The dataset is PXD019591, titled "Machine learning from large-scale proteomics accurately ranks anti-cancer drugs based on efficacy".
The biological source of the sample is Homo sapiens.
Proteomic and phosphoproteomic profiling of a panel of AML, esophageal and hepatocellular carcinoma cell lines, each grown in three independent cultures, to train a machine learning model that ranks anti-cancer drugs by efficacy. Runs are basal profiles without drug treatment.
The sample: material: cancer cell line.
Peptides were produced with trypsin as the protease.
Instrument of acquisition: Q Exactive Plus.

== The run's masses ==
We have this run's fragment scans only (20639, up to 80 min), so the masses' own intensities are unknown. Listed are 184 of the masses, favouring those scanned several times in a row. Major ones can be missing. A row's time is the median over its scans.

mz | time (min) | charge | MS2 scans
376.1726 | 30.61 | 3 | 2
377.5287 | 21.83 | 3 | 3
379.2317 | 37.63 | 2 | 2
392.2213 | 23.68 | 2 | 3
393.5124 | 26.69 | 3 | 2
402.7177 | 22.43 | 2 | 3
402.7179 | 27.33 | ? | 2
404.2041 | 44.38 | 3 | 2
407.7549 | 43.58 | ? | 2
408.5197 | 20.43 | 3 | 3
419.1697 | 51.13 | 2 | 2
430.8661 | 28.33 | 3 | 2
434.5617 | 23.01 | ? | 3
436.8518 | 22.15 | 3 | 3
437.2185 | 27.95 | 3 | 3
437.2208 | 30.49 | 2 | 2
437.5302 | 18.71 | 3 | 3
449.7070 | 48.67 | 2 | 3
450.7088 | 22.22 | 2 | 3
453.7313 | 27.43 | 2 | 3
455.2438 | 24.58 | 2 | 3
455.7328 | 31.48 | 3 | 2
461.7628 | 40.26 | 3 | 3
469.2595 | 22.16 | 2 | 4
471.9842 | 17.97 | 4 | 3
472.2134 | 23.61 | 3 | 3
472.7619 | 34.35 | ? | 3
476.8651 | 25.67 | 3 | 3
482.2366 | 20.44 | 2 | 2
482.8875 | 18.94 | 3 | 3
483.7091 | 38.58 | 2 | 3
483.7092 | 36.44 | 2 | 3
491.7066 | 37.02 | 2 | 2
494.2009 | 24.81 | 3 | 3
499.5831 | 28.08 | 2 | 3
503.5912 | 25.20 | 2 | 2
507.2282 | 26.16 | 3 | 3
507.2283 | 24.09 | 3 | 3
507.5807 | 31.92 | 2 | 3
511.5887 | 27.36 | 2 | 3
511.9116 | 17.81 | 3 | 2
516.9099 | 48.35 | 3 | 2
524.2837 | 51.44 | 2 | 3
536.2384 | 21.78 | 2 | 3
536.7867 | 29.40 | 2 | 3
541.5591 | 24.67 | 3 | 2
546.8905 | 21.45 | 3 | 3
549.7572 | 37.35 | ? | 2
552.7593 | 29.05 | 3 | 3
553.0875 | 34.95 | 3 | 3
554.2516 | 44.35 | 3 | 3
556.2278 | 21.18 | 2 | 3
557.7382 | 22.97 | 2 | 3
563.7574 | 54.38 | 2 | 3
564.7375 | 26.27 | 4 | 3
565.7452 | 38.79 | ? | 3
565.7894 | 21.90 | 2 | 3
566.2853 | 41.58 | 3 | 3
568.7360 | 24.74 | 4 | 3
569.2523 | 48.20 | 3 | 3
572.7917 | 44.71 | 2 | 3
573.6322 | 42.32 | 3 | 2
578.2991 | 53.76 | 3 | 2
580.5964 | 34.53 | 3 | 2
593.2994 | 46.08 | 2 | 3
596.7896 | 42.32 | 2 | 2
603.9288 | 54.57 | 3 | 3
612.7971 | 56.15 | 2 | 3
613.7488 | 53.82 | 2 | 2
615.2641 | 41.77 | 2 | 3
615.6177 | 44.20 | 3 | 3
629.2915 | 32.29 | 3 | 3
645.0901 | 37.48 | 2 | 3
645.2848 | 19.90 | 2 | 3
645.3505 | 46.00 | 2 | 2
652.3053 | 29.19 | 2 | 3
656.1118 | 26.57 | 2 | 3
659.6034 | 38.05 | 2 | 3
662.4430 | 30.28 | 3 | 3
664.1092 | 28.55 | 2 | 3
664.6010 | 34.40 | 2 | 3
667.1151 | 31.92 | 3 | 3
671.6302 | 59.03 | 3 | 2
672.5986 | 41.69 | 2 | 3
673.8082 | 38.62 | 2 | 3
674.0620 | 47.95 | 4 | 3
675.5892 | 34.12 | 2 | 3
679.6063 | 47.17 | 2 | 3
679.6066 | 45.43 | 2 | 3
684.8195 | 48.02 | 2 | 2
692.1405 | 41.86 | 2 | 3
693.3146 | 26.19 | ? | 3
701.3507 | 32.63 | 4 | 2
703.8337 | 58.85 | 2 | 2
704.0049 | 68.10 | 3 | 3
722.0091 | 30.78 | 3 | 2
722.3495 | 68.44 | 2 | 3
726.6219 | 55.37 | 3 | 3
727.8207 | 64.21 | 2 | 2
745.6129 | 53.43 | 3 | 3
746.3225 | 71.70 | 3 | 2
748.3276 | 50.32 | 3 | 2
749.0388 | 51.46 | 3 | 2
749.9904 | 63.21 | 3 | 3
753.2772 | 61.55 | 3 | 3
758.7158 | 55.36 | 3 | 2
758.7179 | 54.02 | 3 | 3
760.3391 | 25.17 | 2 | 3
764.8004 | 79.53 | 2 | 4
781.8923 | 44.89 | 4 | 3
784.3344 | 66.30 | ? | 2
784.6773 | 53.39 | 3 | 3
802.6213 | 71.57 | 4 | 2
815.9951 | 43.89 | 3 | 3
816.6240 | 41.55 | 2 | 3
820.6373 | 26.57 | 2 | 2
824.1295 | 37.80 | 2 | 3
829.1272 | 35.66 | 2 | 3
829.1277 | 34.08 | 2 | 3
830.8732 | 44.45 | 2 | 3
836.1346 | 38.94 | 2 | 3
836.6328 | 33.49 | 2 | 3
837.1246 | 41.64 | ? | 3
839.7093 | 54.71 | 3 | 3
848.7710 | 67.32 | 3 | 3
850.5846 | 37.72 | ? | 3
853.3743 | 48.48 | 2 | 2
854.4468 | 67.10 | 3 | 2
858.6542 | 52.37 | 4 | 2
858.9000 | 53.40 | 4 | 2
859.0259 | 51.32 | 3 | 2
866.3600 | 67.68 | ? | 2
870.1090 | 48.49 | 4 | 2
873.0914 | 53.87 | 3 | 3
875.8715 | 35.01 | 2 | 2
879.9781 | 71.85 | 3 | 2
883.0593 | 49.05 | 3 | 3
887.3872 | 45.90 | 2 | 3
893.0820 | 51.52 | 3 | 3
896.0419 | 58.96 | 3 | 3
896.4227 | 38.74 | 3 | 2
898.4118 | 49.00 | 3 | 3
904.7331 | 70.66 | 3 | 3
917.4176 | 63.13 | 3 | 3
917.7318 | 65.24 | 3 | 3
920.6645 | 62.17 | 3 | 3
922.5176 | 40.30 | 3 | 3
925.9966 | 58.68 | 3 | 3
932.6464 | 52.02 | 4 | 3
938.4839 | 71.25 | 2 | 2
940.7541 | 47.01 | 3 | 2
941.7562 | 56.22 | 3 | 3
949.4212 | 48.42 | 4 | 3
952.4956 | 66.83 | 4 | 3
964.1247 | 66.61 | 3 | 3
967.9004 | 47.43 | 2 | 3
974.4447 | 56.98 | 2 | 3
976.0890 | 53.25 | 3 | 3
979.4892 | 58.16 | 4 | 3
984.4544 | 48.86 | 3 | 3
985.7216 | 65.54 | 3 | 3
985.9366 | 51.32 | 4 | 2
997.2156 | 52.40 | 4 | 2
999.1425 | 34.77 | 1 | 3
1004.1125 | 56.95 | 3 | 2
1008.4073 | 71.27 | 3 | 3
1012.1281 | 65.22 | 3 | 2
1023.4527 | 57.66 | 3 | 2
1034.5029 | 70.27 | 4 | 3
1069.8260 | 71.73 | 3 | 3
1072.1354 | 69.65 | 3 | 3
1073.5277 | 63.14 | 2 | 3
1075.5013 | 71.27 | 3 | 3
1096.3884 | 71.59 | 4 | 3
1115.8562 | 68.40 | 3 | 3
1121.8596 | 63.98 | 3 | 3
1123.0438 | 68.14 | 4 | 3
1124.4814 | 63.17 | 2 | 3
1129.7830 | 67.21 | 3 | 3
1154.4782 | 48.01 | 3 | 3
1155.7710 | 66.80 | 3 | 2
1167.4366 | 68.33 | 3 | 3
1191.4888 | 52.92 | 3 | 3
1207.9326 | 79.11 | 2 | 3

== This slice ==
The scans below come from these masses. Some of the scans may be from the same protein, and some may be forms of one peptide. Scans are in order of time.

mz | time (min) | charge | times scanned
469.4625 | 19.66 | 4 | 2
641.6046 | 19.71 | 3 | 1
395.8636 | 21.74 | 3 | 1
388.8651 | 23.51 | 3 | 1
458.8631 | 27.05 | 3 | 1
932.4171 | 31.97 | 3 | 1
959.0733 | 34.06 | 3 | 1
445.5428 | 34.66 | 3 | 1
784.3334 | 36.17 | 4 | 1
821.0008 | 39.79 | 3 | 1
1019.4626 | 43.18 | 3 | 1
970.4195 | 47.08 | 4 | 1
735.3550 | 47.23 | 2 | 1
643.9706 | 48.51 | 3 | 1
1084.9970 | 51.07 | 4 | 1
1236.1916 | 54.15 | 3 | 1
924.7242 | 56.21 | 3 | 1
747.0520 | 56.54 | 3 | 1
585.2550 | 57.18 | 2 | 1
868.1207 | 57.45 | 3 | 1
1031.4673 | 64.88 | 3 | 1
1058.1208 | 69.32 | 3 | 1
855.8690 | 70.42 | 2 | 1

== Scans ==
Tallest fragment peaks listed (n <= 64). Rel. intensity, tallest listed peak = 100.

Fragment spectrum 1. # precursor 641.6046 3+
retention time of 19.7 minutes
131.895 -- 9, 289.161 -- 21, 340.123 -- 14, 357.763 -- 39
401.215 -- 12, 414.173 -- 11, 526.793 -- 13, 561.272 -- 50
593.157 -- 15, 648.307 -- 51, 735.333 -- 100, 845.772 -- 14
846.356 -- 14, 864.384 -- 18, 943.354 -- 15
Assignments: 289.161: y3 | 340.123: b3-NH3 | 414.173: b4 | 561.272: y6 | 648.307: y7 | 735.333: y8 | 846.356: y9-H2O | 864.384: y9
Interpretation: NNQGQQQNM(ox)ESSGSQGGR (90%)
Protein: TATA-binding protein-associated factor 2N (TAF15, Q92804)

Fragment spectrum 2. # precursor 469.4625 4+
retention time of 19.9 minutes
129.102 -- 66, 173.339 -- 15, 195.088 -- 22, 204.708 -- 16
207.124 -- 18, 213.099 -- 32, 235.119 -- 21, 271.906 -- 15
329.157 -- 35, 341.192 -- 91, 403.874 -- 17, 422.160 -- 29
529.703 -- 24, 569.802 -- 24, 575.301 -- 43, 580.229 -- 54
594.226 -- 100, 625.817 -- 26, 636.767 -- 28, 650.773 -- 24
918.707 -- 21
Assignments: 129.102: y1-H2O | 195.088: int. HG | 207.124: int. PH-CO | 235.119: int. PH | 329.157: b3 | 341.192: y3 | 422.160: b6^2 | 529.703: b8^2 | 575.301: y5 | 594.226: b9^2 | 650.773: b10^2
Interpretation: GRDY(ph)RDNTELPHHGK (85%)
Protein: Phosphatidylinositol 3,4,5-trisphosphate 5-phosphatase 1 (INPP5D, Q92835)

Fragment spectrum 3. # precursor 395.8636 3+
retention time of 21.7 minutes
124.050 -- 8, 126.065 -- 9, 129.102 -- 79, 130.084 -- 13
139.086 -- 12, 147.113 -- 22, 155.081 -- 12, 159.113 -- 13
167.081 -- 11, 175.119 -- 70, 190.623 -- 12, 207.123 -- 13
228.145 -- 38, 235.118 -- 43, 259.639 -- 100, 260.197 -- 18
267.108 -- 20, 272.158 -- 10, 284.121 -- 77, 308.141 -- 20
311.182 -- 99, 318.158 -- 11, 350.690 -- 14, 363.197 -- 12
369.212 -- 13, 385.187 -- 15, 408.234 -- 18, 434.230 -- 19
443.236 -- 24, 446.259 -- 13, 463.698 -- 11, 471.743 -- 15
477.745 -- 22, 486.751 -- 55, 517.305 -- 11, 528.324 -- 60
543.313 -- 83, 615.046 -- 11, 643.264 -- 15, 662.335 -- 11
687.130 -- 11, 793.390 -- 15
Assignments: 129.102: y1-H2O | 130.084: y1-NH3 | 147.113: y1 | 228.145: b2 | 260.197: y2 | 272.158: y5^2 | 311.182: b3-H3PO4 | 408.234: b4-H3PO4 | 446.259: y4 | 463.698: b8^2 | 543.313: y5 | 643.264: b5
Interpretation: RAT(ph)PHPGELK (99%)
Protein: Leucine-rich repeat-containing protein 1 (LRRC1, Q9BTT6)

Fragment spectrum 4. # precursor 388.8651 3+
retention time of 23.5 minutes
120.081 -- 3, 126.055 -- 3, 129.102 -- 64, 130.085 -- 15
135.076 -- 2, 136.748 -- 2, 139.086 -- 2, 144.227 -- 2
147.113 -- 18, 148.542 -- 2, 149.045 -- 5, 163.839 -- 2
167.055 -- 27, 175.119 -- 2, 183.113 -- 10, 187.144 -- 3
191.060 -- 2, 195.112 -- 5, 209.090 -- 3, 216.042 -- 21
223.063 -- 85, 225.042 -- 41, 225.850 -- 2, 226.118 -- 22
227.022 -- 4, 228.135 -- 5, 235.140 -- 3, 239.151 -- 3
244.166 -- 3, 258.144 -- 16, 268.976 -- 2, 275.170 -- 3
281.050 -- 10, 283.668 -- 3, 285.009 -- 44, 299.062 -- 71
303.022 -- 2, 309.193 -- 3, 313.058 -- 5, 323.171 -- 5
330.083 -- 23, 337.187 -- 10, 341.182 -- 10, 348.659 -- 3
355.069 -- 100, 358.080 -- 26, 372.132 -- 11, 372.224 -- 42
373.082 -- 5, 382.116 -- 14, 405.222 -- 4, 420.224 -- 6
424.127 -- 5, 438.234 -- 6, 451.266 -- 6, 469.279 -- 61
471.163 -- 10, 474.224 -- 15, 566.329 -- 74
Assignments: 129.102: y1-H2O | 130.085: y1-NH3 | 147.113: y1 | 216.042: imm. Y(ph) | 228.135: b2 | 235.140: y4^2 | 258.144: y2-NH3 | 275.170: y2 | 283.668: y5^2 | 323.171: int. PPQ | 348.659: b5^2 | 372.224: y3 | 420.224: int. PPPQ | 451.266: y4-H2O | 469.279: y4 | 471.163: b3 | 566.329: y5
Interpretation: LNY(ph)KPPPQK (99%)
Protein: Rho GDP-dissociation inhibitor 2 (ARHGDIB, P52566)

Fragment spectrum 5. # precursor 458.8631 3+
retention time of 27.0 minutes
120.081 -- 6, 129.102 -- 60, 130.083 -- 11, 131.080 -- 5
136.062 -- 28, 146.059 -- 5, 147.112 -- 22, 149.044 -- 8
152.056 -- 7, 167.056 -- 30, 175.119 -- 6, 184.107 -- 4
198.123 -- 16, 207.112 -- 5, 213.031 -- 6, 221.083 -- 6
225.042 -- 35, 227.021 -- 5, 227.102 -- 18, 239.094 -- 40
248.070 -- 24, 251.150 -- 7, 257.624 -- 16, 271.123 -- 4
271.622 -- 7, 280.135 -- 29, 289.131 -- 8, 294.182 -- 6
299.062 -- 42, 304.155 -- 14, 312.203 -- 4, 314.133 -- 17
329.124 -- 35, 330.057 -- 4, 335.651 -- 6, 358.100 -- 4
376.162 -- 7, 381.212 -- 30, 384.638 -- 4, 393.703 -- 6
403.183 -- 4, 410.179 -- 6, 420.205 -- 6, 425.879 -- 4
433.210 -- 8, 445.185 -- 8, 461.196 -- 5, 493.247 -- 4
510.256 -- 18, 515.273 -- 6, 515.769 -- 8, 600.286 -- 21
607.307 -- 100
Assignments: 120.081: imm. F | 129.102: y1-H2O | 147.112: y1 | 248.070: b2 | 271.622: b5-H3PO4^2 | 294.182: y2 | 304.155: y5^2 | 314.133: int. PES | 335.651: b6-H3PO4^2 | 376.162: b3 | 381.212: y3 | 384.638: b6^2 | 445.185: b4-H3PO4 | 510.256: y4 | 515.273: y9-H3PO4^2 | 607.307: y5
Interpretation: SC(cam)KS(ph)PQPESFK (99%)
Protein: Proliferation marker protein Ki-67 (MKI67, P46013)

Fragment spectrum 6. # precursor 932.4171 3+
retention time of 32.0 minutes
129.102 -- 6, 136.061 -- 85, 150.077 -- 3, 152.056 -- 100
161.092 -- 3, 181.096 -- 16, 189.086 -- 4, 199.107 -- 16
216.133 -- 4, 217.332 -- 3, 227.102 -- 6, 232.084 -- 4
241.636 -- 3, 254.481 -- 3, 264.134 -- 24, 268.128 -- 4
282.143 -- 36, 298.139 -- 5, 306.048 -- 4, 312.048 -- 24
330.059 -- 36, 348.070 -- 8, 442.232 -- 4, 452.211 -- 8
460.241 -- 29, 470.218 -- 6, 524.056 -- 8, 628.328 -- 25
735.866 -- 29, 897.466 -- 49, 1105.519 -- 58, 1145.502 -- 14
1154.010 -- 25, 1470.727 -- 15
Assignments: 129.102: y1-H2O | 161.092: a2 | 189.086: b2 | 268.128: b3-H2O | 298.139: int. PEA | 442.232: y4-H2O | 460.241: y4 | 470.218: b5-H2O | 628.328: y6 | 735.866: y14^2 | 897.466: y9 | 1105.519: y22-H3PO4^2 | 1145.502: y22-H2O^2 | 1470.727: y14
Interpretation: TSPTTPEASATNS(ph)PC(cam)TSKPATPAPSEK (40%); else TSPTTPEAS(ph)ATNSPC(cam)TSKPATPAPSEK (10%); else TSPTTPEASAT(ph)NSPC(cam)TSKPATPAPSEK (5%)
The peaks do not settle the modification site.
Protein: Chromodomain-helicase-DNA-binding protein 3 (CHD3, Q12873), if the peptide is right

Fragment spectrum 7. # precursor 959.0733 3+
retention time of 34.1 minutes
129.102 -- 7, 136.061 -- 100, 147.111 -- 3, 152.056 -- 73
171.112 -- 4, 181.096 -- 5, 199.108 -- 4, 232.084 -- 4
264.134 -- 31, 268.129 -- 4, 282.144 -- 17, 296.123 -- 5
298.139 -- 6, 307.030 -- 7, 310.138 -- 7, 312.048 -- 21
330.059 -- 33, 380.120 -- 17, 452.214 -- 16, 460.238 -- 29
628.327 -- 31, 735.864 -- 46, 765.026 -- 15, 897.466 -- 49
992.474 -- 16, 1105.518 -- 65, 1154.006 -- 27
Assignments: 129.102: y1-H2O | 147.111: y1 | 268.129: b3-H3PO4 | 298.139: int. PEA | 460.238: y4 | 628.327: y6 | 735.864: y14^2 | 897.466: y9 | 992.474: y20-H3PO4^2 | 1105.518: y22-H3PO4^2
Interpretation: TS(ph)PTTPEASATNS(ph)PC(cam)TSKPATPAPSEK (35%); else TS(ph)PTTPEAS(ph)ATNSPC(cam)TSKPATPAPSEK (15%); else TSPTT(ph)PEASATNS(ph)PC(cam)TSKPATPAPSEK (10%); else TS(ph)PTTPEASAT(ph)NSPC(cam)TSKPATPAPSEK (5%)
The peaks do not settle the modification site.
Protein: Chromodomain-helicase-DNA-binding protein 3 (CHD3, Q12873), if the peptide is right

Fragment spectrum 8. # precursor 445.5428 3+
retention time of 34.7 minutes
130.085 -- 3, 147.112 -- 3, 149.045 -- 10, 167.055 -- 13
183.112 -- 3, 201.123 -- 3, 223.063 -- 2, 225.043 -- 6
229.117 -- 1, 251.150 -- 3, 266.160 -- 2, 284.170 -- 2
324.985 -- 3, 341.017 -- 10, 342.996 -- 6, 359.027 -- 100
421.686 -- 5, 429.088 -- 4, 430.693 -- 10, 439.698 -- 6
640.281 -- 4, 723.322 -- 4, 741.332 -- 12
Assignments: 130.085: y1-NH3 | 147.112: y1 | 201.123: a2 | 229.117: b2 | 266.160: y2-H2O | 284.170: y2 | 430.693: y6-H2O^2 | 439.698: y6^2 | 640.281: y4 | 723.322: y5-H2O | 741.332: y5
Interpretation: LDDLHTLY(ph)HK (98%)
Protein: Golgi-associated PDZ and coiled-coil motif-containing protein (GOPC, Q9HD26)

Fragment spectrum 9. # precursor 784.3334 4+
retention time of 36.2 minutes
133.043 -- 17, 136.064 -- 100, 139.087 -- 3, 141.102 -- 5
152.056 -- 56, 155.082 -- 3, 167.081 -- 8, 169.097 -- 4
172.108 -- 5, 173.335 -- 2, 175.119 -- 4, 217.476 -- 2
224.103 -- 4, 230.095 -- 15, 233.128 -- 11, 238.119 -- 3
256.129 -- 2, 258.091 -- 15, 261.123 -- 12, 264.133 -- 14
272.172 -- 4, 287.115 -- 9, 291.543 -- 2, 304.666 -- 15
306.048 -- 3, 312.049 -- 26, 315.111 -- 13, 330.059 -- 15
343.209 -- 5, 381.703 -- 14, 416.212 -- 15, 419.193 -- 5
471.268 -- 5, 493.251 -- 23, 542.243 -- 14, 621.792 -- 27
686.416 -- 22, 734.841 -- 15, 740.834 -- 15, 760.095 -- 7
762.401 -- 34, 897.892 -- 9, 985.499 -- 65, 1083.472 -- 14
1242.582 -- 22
Assignments: 133.043: imm. C(cam) | 141.102: int. PA-CO | 155.082: int. PG | 169.097: int. PA | 172.108: y3^2 | 175.119: y1 | 230.095: int. C(cam)P-CO | 233.128: a2 | 238.119: int. PAS-H2O | 256.129: int. PAS | 258.091: int. C(cam)P | 261.123: b2 | 272.172: y2 | 304.666: y5^2 | 315.111: int. C(cam)PG | 343.209: y3 | 381.703: y7^2 | 416.212: y8-H3PO4^2 | 419.193: b4 | 471.268: y4 | 493.251: y10-H3PO4^2 | 542.243: y10^2 | 621.792: y12-H3PO4^2 | 740.834: b13^2 | 762.401: y7 | 897.892: b16^2 | 985.499: y10-H3PO4 | 1083.472: y10 | 1242.582: y12-H3PO4
Interpretation: YPASQASRPQSFC(cam)PGC(cam)PC(cam)PGS(ph)PGHQAPR (90%)
Protein: Transmembrane channel-like protein 8 (TMC8, Q8IU68)

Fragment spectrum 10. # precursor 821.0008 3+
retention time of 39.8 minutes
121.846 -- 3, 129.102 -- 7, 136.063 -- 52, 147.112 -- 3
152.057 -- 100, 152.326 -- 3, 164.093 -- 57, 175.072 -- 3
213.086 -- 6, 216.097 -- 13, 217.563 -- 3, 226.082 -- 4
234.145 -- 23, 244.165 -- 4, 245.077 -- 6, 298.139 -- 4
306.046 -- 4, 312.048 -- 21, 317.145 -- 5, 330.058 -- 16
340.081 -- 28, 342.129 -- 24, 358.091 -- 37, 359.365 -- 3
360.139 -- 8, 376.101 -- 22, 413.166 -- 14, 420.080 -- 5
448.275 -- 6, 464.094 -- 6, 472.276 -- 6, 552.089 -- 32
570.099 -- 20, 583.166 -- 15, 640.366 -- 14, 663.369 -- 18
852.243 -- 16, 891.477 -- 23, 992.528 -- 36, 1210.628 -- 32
Assignments: 129.102: y1-H2O | 147.112: y1 | 175.072: a2 | 234.145: y2 | 448.275: y4 | 663.369: y6 | 852.243: b7 | 891.477: y8 | 992.528: y9
Interpretation: DSHS(ph)SEEDEASSQTDLSQTISK (35%); else DSHSS(ph)EEDEASSQTDLSQTISK (25%); else DS(ph)HSSEEDEASSQTDLSQTISK (25%)
The peaks do not settle the modification site.
Protein: Torsin-1A-interacting protein 1 (TOR1AIP1, Q5JTV8)

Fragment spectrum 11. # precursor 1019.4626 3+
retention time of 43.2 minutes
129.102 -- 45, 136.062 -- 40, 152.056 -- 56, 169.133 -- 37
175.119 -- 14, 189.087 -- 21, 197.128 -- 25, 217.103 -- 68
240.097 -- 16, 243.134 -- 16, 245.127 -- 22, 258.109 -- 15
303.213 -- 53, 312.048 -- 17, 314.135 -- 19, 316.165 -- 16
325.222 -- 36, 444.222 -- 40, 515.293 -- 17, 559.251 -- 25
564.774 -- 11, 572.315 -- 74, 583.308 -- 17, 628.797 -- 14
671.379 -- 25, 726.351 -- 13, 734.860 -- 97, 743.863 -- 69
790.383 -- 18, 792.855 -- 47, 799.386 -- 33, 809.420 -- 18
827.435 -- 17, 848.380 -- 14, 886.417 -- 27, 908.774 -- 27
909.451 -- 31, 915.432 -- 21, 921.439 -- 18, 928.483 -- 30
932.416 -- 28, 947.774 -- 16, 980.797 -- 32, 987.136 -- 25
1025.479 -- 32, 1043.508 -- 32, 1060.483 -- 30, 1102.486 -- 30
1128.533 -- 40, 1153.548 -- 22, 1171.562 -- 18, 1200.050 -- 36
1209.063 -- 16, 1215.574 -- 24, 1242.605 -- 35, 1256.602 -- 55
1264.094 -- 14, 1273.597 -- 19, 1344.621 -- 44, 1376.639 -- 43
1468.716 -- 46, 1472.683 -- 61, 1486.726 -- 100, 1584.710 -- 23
Assignments: 129.102: y1-H2O | 169.133: int. PV-CO | 189.087: a2 | 197.128: int. PV | 240.097: int. EQ-H2O | 243.134: int. EL | 245.127: int. PF | 258.109: int. EQ | 303.213: y2 | 314.135: b3 | 316.165: int. PFA | 325.222: int. PVK | 444.222: int. QPFA | 515.293: y4 | 559.251: int. PFAQD | 572.315: y5 | 583.308: int. PVKEE | 671.379: y6 | 743.863: y14-H3PO4^2 | 792.855: y14^2 | 799.386: b7 | 827.435: y8-H3PO4 | 848.380: y15-NH3^2 | 886.417: b8 | 928.483: y9-H3PO4 | 1043.508: y10-H3PO4 | 1102.486: b10 | 1171.562: y11-H3PO4 | 1215.574: b11 | 1242.605: y12-H3PO4 | 1273.597: y23-H3PO4^2 | 1344.621: b12 | 1472.683: b13 | 1486.726: y14-H3PO4 | 1584.710: y14
Interpretation: SEPVKEESSELEQPFAQDTSS(ph)VGPDRK (50%); else SEPVKEESSELEQPFAQDTS(ph)SVGPDRK (40%)
The peaks do not settle the modification site.
Protein: Scaffold attachment factor B1 (SAFB, Q15424) (or a close relative)

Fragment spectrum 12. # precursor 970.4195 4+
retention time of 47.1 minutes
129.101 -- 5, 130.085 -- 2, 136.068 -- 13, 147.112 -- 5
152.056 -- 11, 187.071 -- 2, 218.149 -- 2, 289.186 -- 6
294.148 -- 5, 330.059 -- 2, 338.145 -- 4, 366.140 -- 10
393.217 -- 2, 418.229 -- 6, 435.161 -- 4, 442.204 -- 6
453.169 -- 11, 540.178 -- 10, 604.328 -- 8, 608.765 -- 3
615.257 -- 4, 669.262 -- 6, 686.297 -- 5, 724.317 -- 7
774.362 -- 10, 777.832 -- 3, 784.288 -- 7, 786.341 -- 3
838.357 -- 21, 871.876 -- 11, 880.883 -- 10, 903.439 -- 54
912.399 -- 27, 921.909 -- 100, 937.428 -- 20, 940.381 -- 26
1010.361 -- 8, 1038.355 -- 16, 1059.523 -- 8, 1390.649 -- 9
Assignments: 129.101: y1-H2O | 130.085: y1-NH3 | 147.112: y1 | 294.148: y2 | 393.217: y3 | 442.204: b4-H3PO4 | 540.178: b4 | 608.765: b11^2 | 724.317: y6 | 774.362: y7-CH4SO | 838.357: y7 | 880.883: b17-H2O^2 | 937.428: y8
Interpretation: RTS(ph)DPSAAVNHVSSTTSLGENYEDDDLVNSDEVM(ox)K (30%); else RT(ph)SDPSAAVNHVSSTTSLGENYEDDDLVNSDEVM(ox)K (20%)
The peaks do not settle the modification site.
Protein: Atlastin-2 (ATL2, Q8NHH9), if the peptide is right

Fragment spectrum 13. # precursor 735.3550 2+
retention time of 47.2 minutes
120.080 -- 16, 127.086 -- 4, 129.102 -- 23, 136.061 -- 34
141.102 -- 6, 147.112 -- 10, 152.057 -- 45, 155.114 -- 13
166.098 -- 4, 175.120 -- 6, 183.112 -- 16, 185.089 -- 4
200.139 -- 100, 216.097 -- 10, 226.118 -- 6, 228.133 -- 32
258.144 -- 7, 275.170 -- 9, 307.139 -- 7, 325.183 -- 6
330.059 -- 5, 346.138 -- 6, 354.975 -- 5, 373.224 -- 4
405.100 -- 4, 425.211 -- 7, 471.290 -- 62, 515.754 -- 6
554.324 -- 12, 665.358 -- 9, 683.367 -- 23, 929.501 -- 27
Assignments: 120.080: imm. F | 129.102: y1-H2O | 147.112: y1 | 200.139: a2 | 216.097: int. NT | 228.133: b2 | 258.144: y2-NH3 | 275.170: y2 | 425.211: b4-H2O | 471.290: y4 | 554.324: y5-H3PO4 | 683.367: y6-H3PO4 | 929.501: y8-H3PO4
Interpretation: NINTFVET(ph)PVQK (98%)
Protein: Proliferation marker protein Ki-67 (MKI67, P46013)

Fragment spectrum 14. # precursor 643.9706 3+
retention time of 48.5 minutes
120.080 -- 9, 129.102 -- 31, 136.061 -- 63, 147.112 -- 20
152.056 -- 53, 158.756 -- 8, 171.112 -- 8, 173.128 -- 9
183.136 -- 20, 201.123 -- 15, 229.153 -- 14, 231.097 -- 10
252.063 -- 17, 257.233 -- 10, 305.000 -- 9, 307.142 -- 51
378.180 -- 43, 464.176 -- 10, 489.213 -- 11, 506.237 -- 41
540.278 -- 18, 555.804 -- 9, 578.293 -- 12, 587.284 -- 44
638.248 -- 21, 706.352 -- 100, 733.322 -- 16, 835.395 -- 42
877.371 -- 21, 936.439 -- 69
Assignments: -
Interpretation: no confident match

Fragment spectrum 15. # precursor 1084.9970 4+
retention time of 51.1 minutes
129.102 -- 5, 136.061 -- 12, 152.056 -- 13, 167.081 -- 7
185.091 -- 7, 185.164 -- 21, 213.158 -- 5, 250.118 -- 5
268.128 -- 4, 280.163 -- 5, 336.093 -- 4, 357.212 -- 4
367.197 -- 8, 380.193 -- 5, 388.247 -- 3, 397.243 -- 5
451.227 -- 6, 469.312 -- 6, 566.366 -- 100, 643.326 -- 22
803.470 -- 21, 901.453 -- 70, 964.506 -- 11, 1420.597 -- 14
Assignments: 129.102: y1-H2O | 167.081: int. PS-H2O | 185.091: int. PS | 185.164: a2 | 213.158: b2 | 336.093: int. PGT(ph) | 380.193: int. PGPQ | 397.243: b4 | 451.227: y8^2 | 469.312: y4 | 566.366: y5 | 643.326: y12^2 | 803.470: y8-H3PO4 | 901.453: y8
Interpretation: VLPSISLS(ph)PGPQPPKS(ph)PGPHSEEEDEAEPSTVPGT(ph)PPPKK (25%); else VLPSIS(ph)LS(ph)PGPQPPKSPGPHSEEEDEAEPSTVPGT(ph)PPPKK (5%); else VLPSIS(ph)LSPGPQPPKS(ph)PGPHSEEEDEAEPSTVPGT(ph)PPPKK (5%); else VLPSISLS(ph)PGPQPPKSPGPHS(ph)EEEDEAEPSTVPGT(ph)PPPKK (5%)
The peaks do not settle the modification site.
Protein: Cell cycle checkpoint control protein RAD9A (RAD9A, Q99638), if the peptide is right

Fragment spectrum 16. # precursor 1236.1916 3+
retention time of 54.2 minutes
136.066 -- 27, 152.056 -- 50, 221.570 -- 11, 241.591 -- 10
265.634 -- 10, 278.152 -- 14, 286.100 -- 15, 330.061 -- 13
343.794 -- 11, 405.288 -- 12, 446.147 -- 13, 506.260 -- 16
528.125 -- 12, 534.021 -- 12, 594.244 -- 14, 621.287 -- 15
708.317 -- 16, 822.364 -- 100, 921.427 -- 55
Assignments: 278.152: y2 | 286.100: b3-H3PO4 | 446.147: int. NSDE | 506.260: y4 | 621.287: y5 | 708.317: y6 | 822.364: y7 | 921.427: y8
Interpretation: TS(ph)DPSAAVNHVSSTTSLGENYEDDDLVNSDEVMK (15%); else TSDPSAAVNHVS(ph)STTSLGENYEDDDLVNSDEVMK (10%); else TSDPSAAVNHVSSTTS(ph)LGENYEDDDLVNSDEVMK (5%); else TSDPSAAVNHVSS(ph)TTSLGENYEDDDLVNSDEVMK (5%)
The peaks do not settle the modification site.
Protein: Atlastin-2 (ATL2, Q8NHH9), if the peptide is right

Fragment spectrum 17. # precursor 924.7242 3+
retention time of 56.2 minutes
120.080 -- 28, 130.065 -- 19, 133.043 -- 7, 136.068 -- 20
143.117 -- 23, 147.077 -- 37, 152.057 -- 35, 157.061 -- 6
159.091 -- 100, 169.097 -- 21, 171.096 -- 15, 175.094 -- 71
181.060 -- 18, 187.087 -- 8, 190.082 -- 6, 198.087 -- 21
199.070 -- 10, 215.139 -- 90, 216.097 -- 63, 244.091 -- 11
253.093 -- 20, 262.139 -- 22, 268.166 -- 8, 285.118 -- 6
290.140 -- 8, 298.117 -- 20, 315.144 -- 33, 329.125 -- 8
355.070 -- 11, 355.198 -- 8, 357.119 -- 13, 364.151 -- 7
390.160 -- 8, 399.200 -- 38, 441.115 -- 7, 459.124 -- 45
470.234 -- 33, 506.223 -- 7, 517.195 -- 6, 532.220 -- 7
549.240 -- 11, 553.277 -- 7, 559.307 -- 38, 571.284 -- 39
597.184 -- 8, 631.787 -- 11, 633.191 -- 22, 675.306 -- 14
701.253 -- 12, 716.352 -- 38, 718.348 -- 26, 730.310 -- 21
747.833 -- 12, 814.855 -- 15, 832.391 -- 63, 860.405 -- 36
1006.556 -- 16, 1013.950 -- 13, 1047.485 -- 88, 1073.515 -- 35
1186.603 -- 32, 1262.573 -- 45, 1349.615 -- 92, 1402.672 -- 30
Assignments: 120.080: imm. F | 147.077: a2 | 157.061: b2-H2O | 159.091: imm. W | 198.087: int. SQ-H2O | 216.097: int. SQ | 244.091: b3-H2O | 253.093: int. HD | 262.139: y2 | 315.144: int. WQ | 329.125: int. Y(ph)I-CO | 357.119: int. Y(ph)I | 364.151: int. ESF | 390.160: b4 | 399.200: y3 | 441.115: int. SQY(ph)-H2O | 459.124: int. SQY(ph) | 470.234: y4 | 553.277: y5-H2O | 571.284: y5 | 631.787: y11^2 | 633.191: b5 | 675.306: y12^2 | 718.348: y6 | 832.391: y7 | 1013.950: y17^2 | 1047.485: y9 | 1262.573: y11 | 1349.615: y12
Interpretation: SSSQY(ph)IESFWQSSQSQNFTAHDK (55%); else SS(ph)SQYIESFWQSSQSQNFTAHDK (20%); else SSS(ph)QYIESFWQSSQSQNFTAHDK (15%); else S(ph)SSQYIESFWQSSQSQNFTAHDK (10%)
The peaks do not settle the modification site.
Protein: Torsin-1A-interacting protein 1 (TOR1AIP1, Q5JTV8)

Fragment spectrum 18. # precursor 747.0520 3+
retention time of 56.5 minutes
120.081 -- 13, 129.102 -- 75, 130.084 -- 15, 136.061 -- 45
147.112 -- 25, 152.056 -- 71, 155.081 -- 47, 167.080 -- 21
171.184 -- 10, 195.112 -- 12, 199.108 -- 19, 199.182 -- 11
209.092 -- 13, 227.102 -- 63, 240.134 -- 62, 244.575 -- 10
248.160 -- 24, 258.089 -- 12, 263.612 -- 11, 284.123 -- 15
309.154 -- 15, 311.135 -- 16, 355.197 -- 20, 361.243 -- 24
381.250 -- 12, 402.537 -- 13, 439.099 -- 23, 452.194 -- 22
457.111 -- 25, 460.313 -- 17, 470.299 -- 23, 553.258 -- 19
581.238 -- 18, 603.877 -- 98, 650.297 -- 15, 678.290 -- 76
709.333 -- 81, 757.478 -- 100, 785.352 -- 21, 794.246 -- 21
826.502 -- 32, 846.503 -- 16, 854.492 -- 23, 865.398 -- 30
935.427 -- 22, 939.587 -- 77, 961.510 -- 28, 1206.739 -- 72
Assignments: 129.102: y1-H2O | 130.084: y1-NH3 | 147.112: y1 | 155.081: int. PG | 195.112: int. PP | 199.108: int. EP-CO | 209.092: int. EP-H2O | 227.102: int. EP | 240.134: b2-H2O | 248.160: y2 | 258.089: int. PC(cam) | 284.123: int. EPG | 355.197: b3 | 361.243: y3 | 381.250: int. PGIL | 452.194: int. PPPC(cam) | 460.313: y4 | 470.299: y9-H3PO4^2 | 581.238: int. PPC(cam)PE | 603.877: y12-H3PO4^2 | 678.290: int. PPPC(cam)PE | 709.333: b6 | 757.478: y7 | 826.502: y8-H3PO4 | 935.427: b8 | 939.587: y9-H3PO4 | 1206.739: y12-H3PO4
Interpretation: KEPPPC(cam)PEPGILS(ph)PSIVLTK (99%)
Protein: Phosphatidylinositol 3,4,5-trisphosphate 5-phosphatase 1 (INPP5D, Q92835)

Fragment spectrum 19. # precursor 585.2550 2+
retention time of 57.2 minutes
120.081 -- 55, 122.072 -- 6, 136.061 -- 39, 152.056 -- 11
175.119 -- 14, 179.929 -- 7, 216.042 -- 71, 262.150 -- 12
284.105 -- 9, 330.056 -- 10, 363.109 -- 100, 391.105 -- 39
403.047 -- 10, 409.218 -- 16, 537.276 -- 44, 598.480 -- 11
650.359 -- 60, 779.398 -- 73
Assignments: 120.081: imm. F | 175.119: y1 | 216.042: a1 | 262.150: y2 | 363.109: a2 | 391.105: b2 | 409.218: y3 | 537.276: y4 | 650.359: y5 | 779.398: y6
Interpretation: Y(ph)FEIQFSR (99%)
Protein: Unconventional myosin-If (MYO1F, O00160)

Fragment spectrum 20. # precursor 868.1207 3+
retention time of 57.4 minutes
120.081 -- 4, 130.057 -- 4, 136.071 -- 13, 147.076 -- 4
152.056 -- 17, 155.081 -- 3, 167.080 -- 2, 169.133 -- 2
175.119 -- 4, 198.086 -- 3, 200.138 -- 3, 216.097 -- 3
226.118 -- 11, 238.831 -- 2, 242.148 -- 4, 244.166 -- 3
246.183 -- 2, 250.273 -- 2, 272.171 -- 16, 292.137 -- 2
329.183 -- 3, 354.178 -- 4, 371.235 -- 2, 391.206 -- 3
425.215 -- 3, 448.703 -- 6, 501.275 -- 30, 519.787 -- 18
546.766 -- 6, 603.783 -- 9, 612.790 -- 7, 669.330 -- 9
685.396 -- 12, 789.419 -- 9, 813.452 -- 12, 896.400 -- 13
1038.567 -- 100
Assignments: 155.081: b2 | 175.119: y1 | 198.086: int. TN-H2O | 216.097: int. TN | 226.118: int. PQ | 242.148: int. LQ | 292.137: b3 | 329.183: int. LTN | 354.178: int. PQQ | 391.206: b4 | 425.215: int. PQQA | 448.703: b8^2 | 501.275: y4 | 519.787: y9^2 | 546.766: b10-H2O^2 | 603.783: b11-H2O^2 | 612.790: b11^2 | 669.330: b12^2 | 685.396: y6 | 813.452: y7 | 896.400: b8 | 1038.567: y9
Interpretation: PGHVS(ph)PLQLTNIQVPQQALPTQR (99%)
Protein: MHC class II regulatory factor RFX1 (RFX1, P22670)

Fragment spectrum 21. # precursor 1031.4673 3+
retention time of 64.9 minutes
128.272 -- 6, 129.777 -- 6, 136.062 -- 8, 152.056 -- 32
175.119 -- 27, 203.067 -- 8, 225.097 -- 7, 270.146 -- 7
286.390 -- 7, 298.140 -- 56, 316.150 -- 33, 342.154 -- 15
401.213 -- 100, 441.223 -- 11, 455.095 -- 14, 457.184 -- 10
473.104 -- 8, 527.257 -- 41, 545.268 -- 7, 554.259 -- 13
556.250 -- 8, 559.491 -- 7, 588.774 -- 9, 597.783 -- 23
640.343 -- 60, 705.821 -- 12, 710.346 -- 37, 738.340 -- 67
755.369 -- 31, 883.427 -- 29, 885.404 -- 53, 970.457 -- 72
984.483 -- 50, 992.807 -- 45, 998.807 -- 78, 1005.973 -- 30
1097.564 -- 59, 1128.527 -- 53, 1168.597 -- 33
Assignments: 175.119: y1 | 203.067: b2 | 225.097: int. SH | 298.140: b3-H2O | 316.150: b3 | 342.154: int. GHF | 401.213: y3 | 441.223: int. GHFV | 457.184: int. DGHF | 527.257: y5-H3PO4 | 554.259: y10-H3PO4^2 | 597.783: y11-H3PO4^2 | 640.343: y6-H3PO4 | 705.821: y13-H3PO4^2 | 710.346: a7 | 738.340: b7 | 755.369: y7-H3PO4 | 883.427: y8-H3PO4 | 885.404: b8 | 970.457: y9-H3PO4 | 984.483: b9 | 998.807: parent-H3PO4^3 | 1005.973: y19-H3PO4^2 | 1097.564: b10 | 1168.597: b11
Interpretation: DSLLDGHFVLATLSDTDSHSQDLGS(ph)PER (99%)
Protein: Cell cycle checkpoint control protein RAD9A (RAD9A, Q99638)

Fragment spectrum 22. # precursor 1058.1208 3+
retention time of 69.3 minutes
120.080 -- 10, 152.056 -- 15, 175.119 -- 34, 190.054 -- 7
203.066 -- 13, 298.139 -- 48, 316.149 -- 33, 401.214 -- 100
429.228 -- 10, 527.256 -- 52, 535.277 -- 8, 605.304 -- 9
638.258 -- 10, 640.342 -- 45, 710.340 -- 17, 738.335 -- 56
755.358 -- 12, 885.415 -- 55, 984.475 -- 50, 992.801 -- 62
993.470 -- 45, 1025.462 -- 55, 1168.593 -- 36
Assignments: 120.080: imm. F | 175.119: y1 | 203.066: b2 | 298.139: b3-H2O | 316.149: b3 | 401.214: y3 | 429.228: b4 | 527.256: y5-H3PO4 | 640.342: y6-H3PO4 | 710.340: a7 | 738.335: b7 | 755.358: y7-H3PO4 | 885.415: b8 | 984.475: b9 | 1025.462: parent-H3PO4^3 | 1168.593: b11
Interpretation: DSLLDGHFVLATLSDTDS(ph)HSQDLGS(ph)PER (30%); else DSLLDGHFVLATLSDTDSHS(ph)QDLGS(ph)PER (30%); else DSLLDGHFVLATLS(ph)DTDSHSQDLGS(ph)PER (20%); else DSLLDGHFVLATLSDT(ph)DSHSQDLGS(ph)PER (10%)
The peaks do not settle the modification site.
Protein: Cell cycle checkpoint control protein RAD9A (RAD9A, Q99638)

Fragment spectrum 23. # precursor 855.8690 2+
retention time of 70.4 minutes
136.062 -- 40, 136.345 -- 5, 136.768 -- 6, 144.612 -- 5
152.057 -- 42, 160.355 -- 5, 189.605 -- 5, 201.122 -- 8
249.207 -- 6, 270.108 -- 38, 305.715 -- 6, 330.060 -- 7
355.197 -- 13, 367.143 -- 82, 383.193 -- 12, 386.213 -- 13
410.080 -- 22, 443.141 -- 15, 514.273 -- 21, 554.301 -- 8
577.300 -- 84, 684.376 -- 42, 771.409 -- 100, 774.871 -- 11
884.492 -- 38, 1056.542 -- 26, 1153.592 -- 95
Assignments: 201.122: int. IS | 270.108: int. PGD | 383.193: int. PGDI | 386.213: y4 | 514.273: y5 | 577.300: y12^2 | 684.376: y7 | 771.409: y8 | 884.492: y9 | 1056.542: y11 | 1153.592: y12
Interpretation: C(cam)VS(ph)MPGDISGLQGGPR (90%)
Protein: Patatin-like phospholipase domain-containing protein 6 (PNPLA6, Q8IY17)

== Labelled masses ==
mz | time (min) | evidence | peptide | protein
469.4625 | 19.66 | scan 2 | GRDY(ph)RDNTELPHHGK | INPP5D
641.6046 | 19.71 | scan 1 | NNQGQQQNM(ox)ESSGSQGGR | TAF15
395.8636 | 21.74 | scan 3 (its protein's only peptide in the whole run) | RAT(ph)PHPGELK | LRRC1 (rests on one peptide)
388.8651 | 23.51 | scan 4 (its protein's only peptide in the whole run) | LNY(ph)KPPPQK | ARHGDIB (rests on one peptide)
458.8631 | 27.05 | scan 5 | SC(cam)KS(ph)PQPESFK | MKI67
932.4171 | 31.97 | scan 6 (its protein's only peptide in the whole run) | TSPTTPEASATNS(ph)PC(cam)TSKPATPAPSEK (only a guess) | CHD3, if the peptide is right (rests on one peptide)
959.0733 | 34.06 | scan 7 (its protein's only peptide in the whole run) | TS(ph)PTTPEASATNS(ph)PC(cam)TSKPATPAPSEK (only a guess) | CHD3, if the peptide is right (rests on one peptide)
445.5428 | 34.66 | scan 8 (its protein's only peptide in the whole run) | LDDLHTLY(ph)HK | GOPC (rests on one peptide)
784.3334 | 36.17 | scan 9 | YPASQASRPQSFC(cam)PGC(cam)PC(cam)PGS(ph)PGHQAPR | TMC8
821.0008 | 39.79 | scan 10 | DSHS(ph)SEEDEASSQTDLSQTISK (site uncertain) | TOR1AIP1
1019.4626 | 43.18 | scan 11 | SEPVKEESSELEQPFAQDTSS(ph)VGPDRK (site uncertain) | SAFB (or a close relative)
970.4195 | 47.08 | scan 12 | RTS(ph)DPSAAVNHVSSTTSLGENYEDDDLVNSDEVM(ox)K (only a guess) | ATL2, if the peptide is right
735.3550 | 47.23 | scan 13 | NINTFVET(ph)PVQK | MKI67
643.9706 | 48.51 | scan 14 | unknown | -
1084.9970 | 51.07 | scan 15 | VLPSISLS(ph)PGPQPPKS(ph)PGPHSEEEDEAEPSTVPGT(ph)PPPKK (only a guess) | RAD9A, if the peptide is right
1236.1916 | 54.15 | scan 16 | TS(ph)DPSAAVNHVSSTTSLGENYEDDDLVNSDEVMK (only a guess) | ATL2, if the peptide is right
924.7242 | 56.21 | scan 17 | SSSQY(ph)IESFWQSSQSQNFTAHDK (site uncertain) | TOR1AIP1
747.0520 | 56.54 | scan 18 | KEPPPC(cam)PEPGILS(ph)PSIVLTK | INPP5D
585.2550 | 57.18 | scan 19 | Y(ph)FEIQFSR | MYO1F
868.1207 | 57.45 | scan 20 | PGHVS(ph)PLQLTNIQVPQQALPTQR | RFX1
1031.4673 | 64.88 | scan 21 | DSLLDGHFVLATLSDTDSHSQDLGS(ph)PER | RAD9A
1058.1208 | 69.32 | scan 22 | DSLLDGHFVLATLSDTDS(ph)HSQDLGS(ph)PER (site uncertain) | RAD9A
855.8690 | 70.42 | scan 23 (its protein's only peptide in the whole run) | C(cam)VS(ph)MPGDISGLQGGPR | PNPLA6 (rests on one peptide)

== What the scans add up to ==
- Scans 2 and 18: 2 peptides of Phosphatidylinositol 3,4,5-trisphosphate 5-phosphatase 1 (INPP5D, Q92835). These scans cover residues 1045-1064 and 1158-1172 of its 1189 residues.
- Scans 5 and 13: 2 peptides of Proliferation marker protein Ki-67 (MKI67, P46013). These scans cover residues 2399-2410 and 2463-2473 of its 3256 residues.
- Scans 10 and 17: 2 peptides of Torsin-1A-interacting protein 1 (TOR1AIP1, Q5JTV8). These scans cover residues 153-174 and 252-274 of its 583 residues.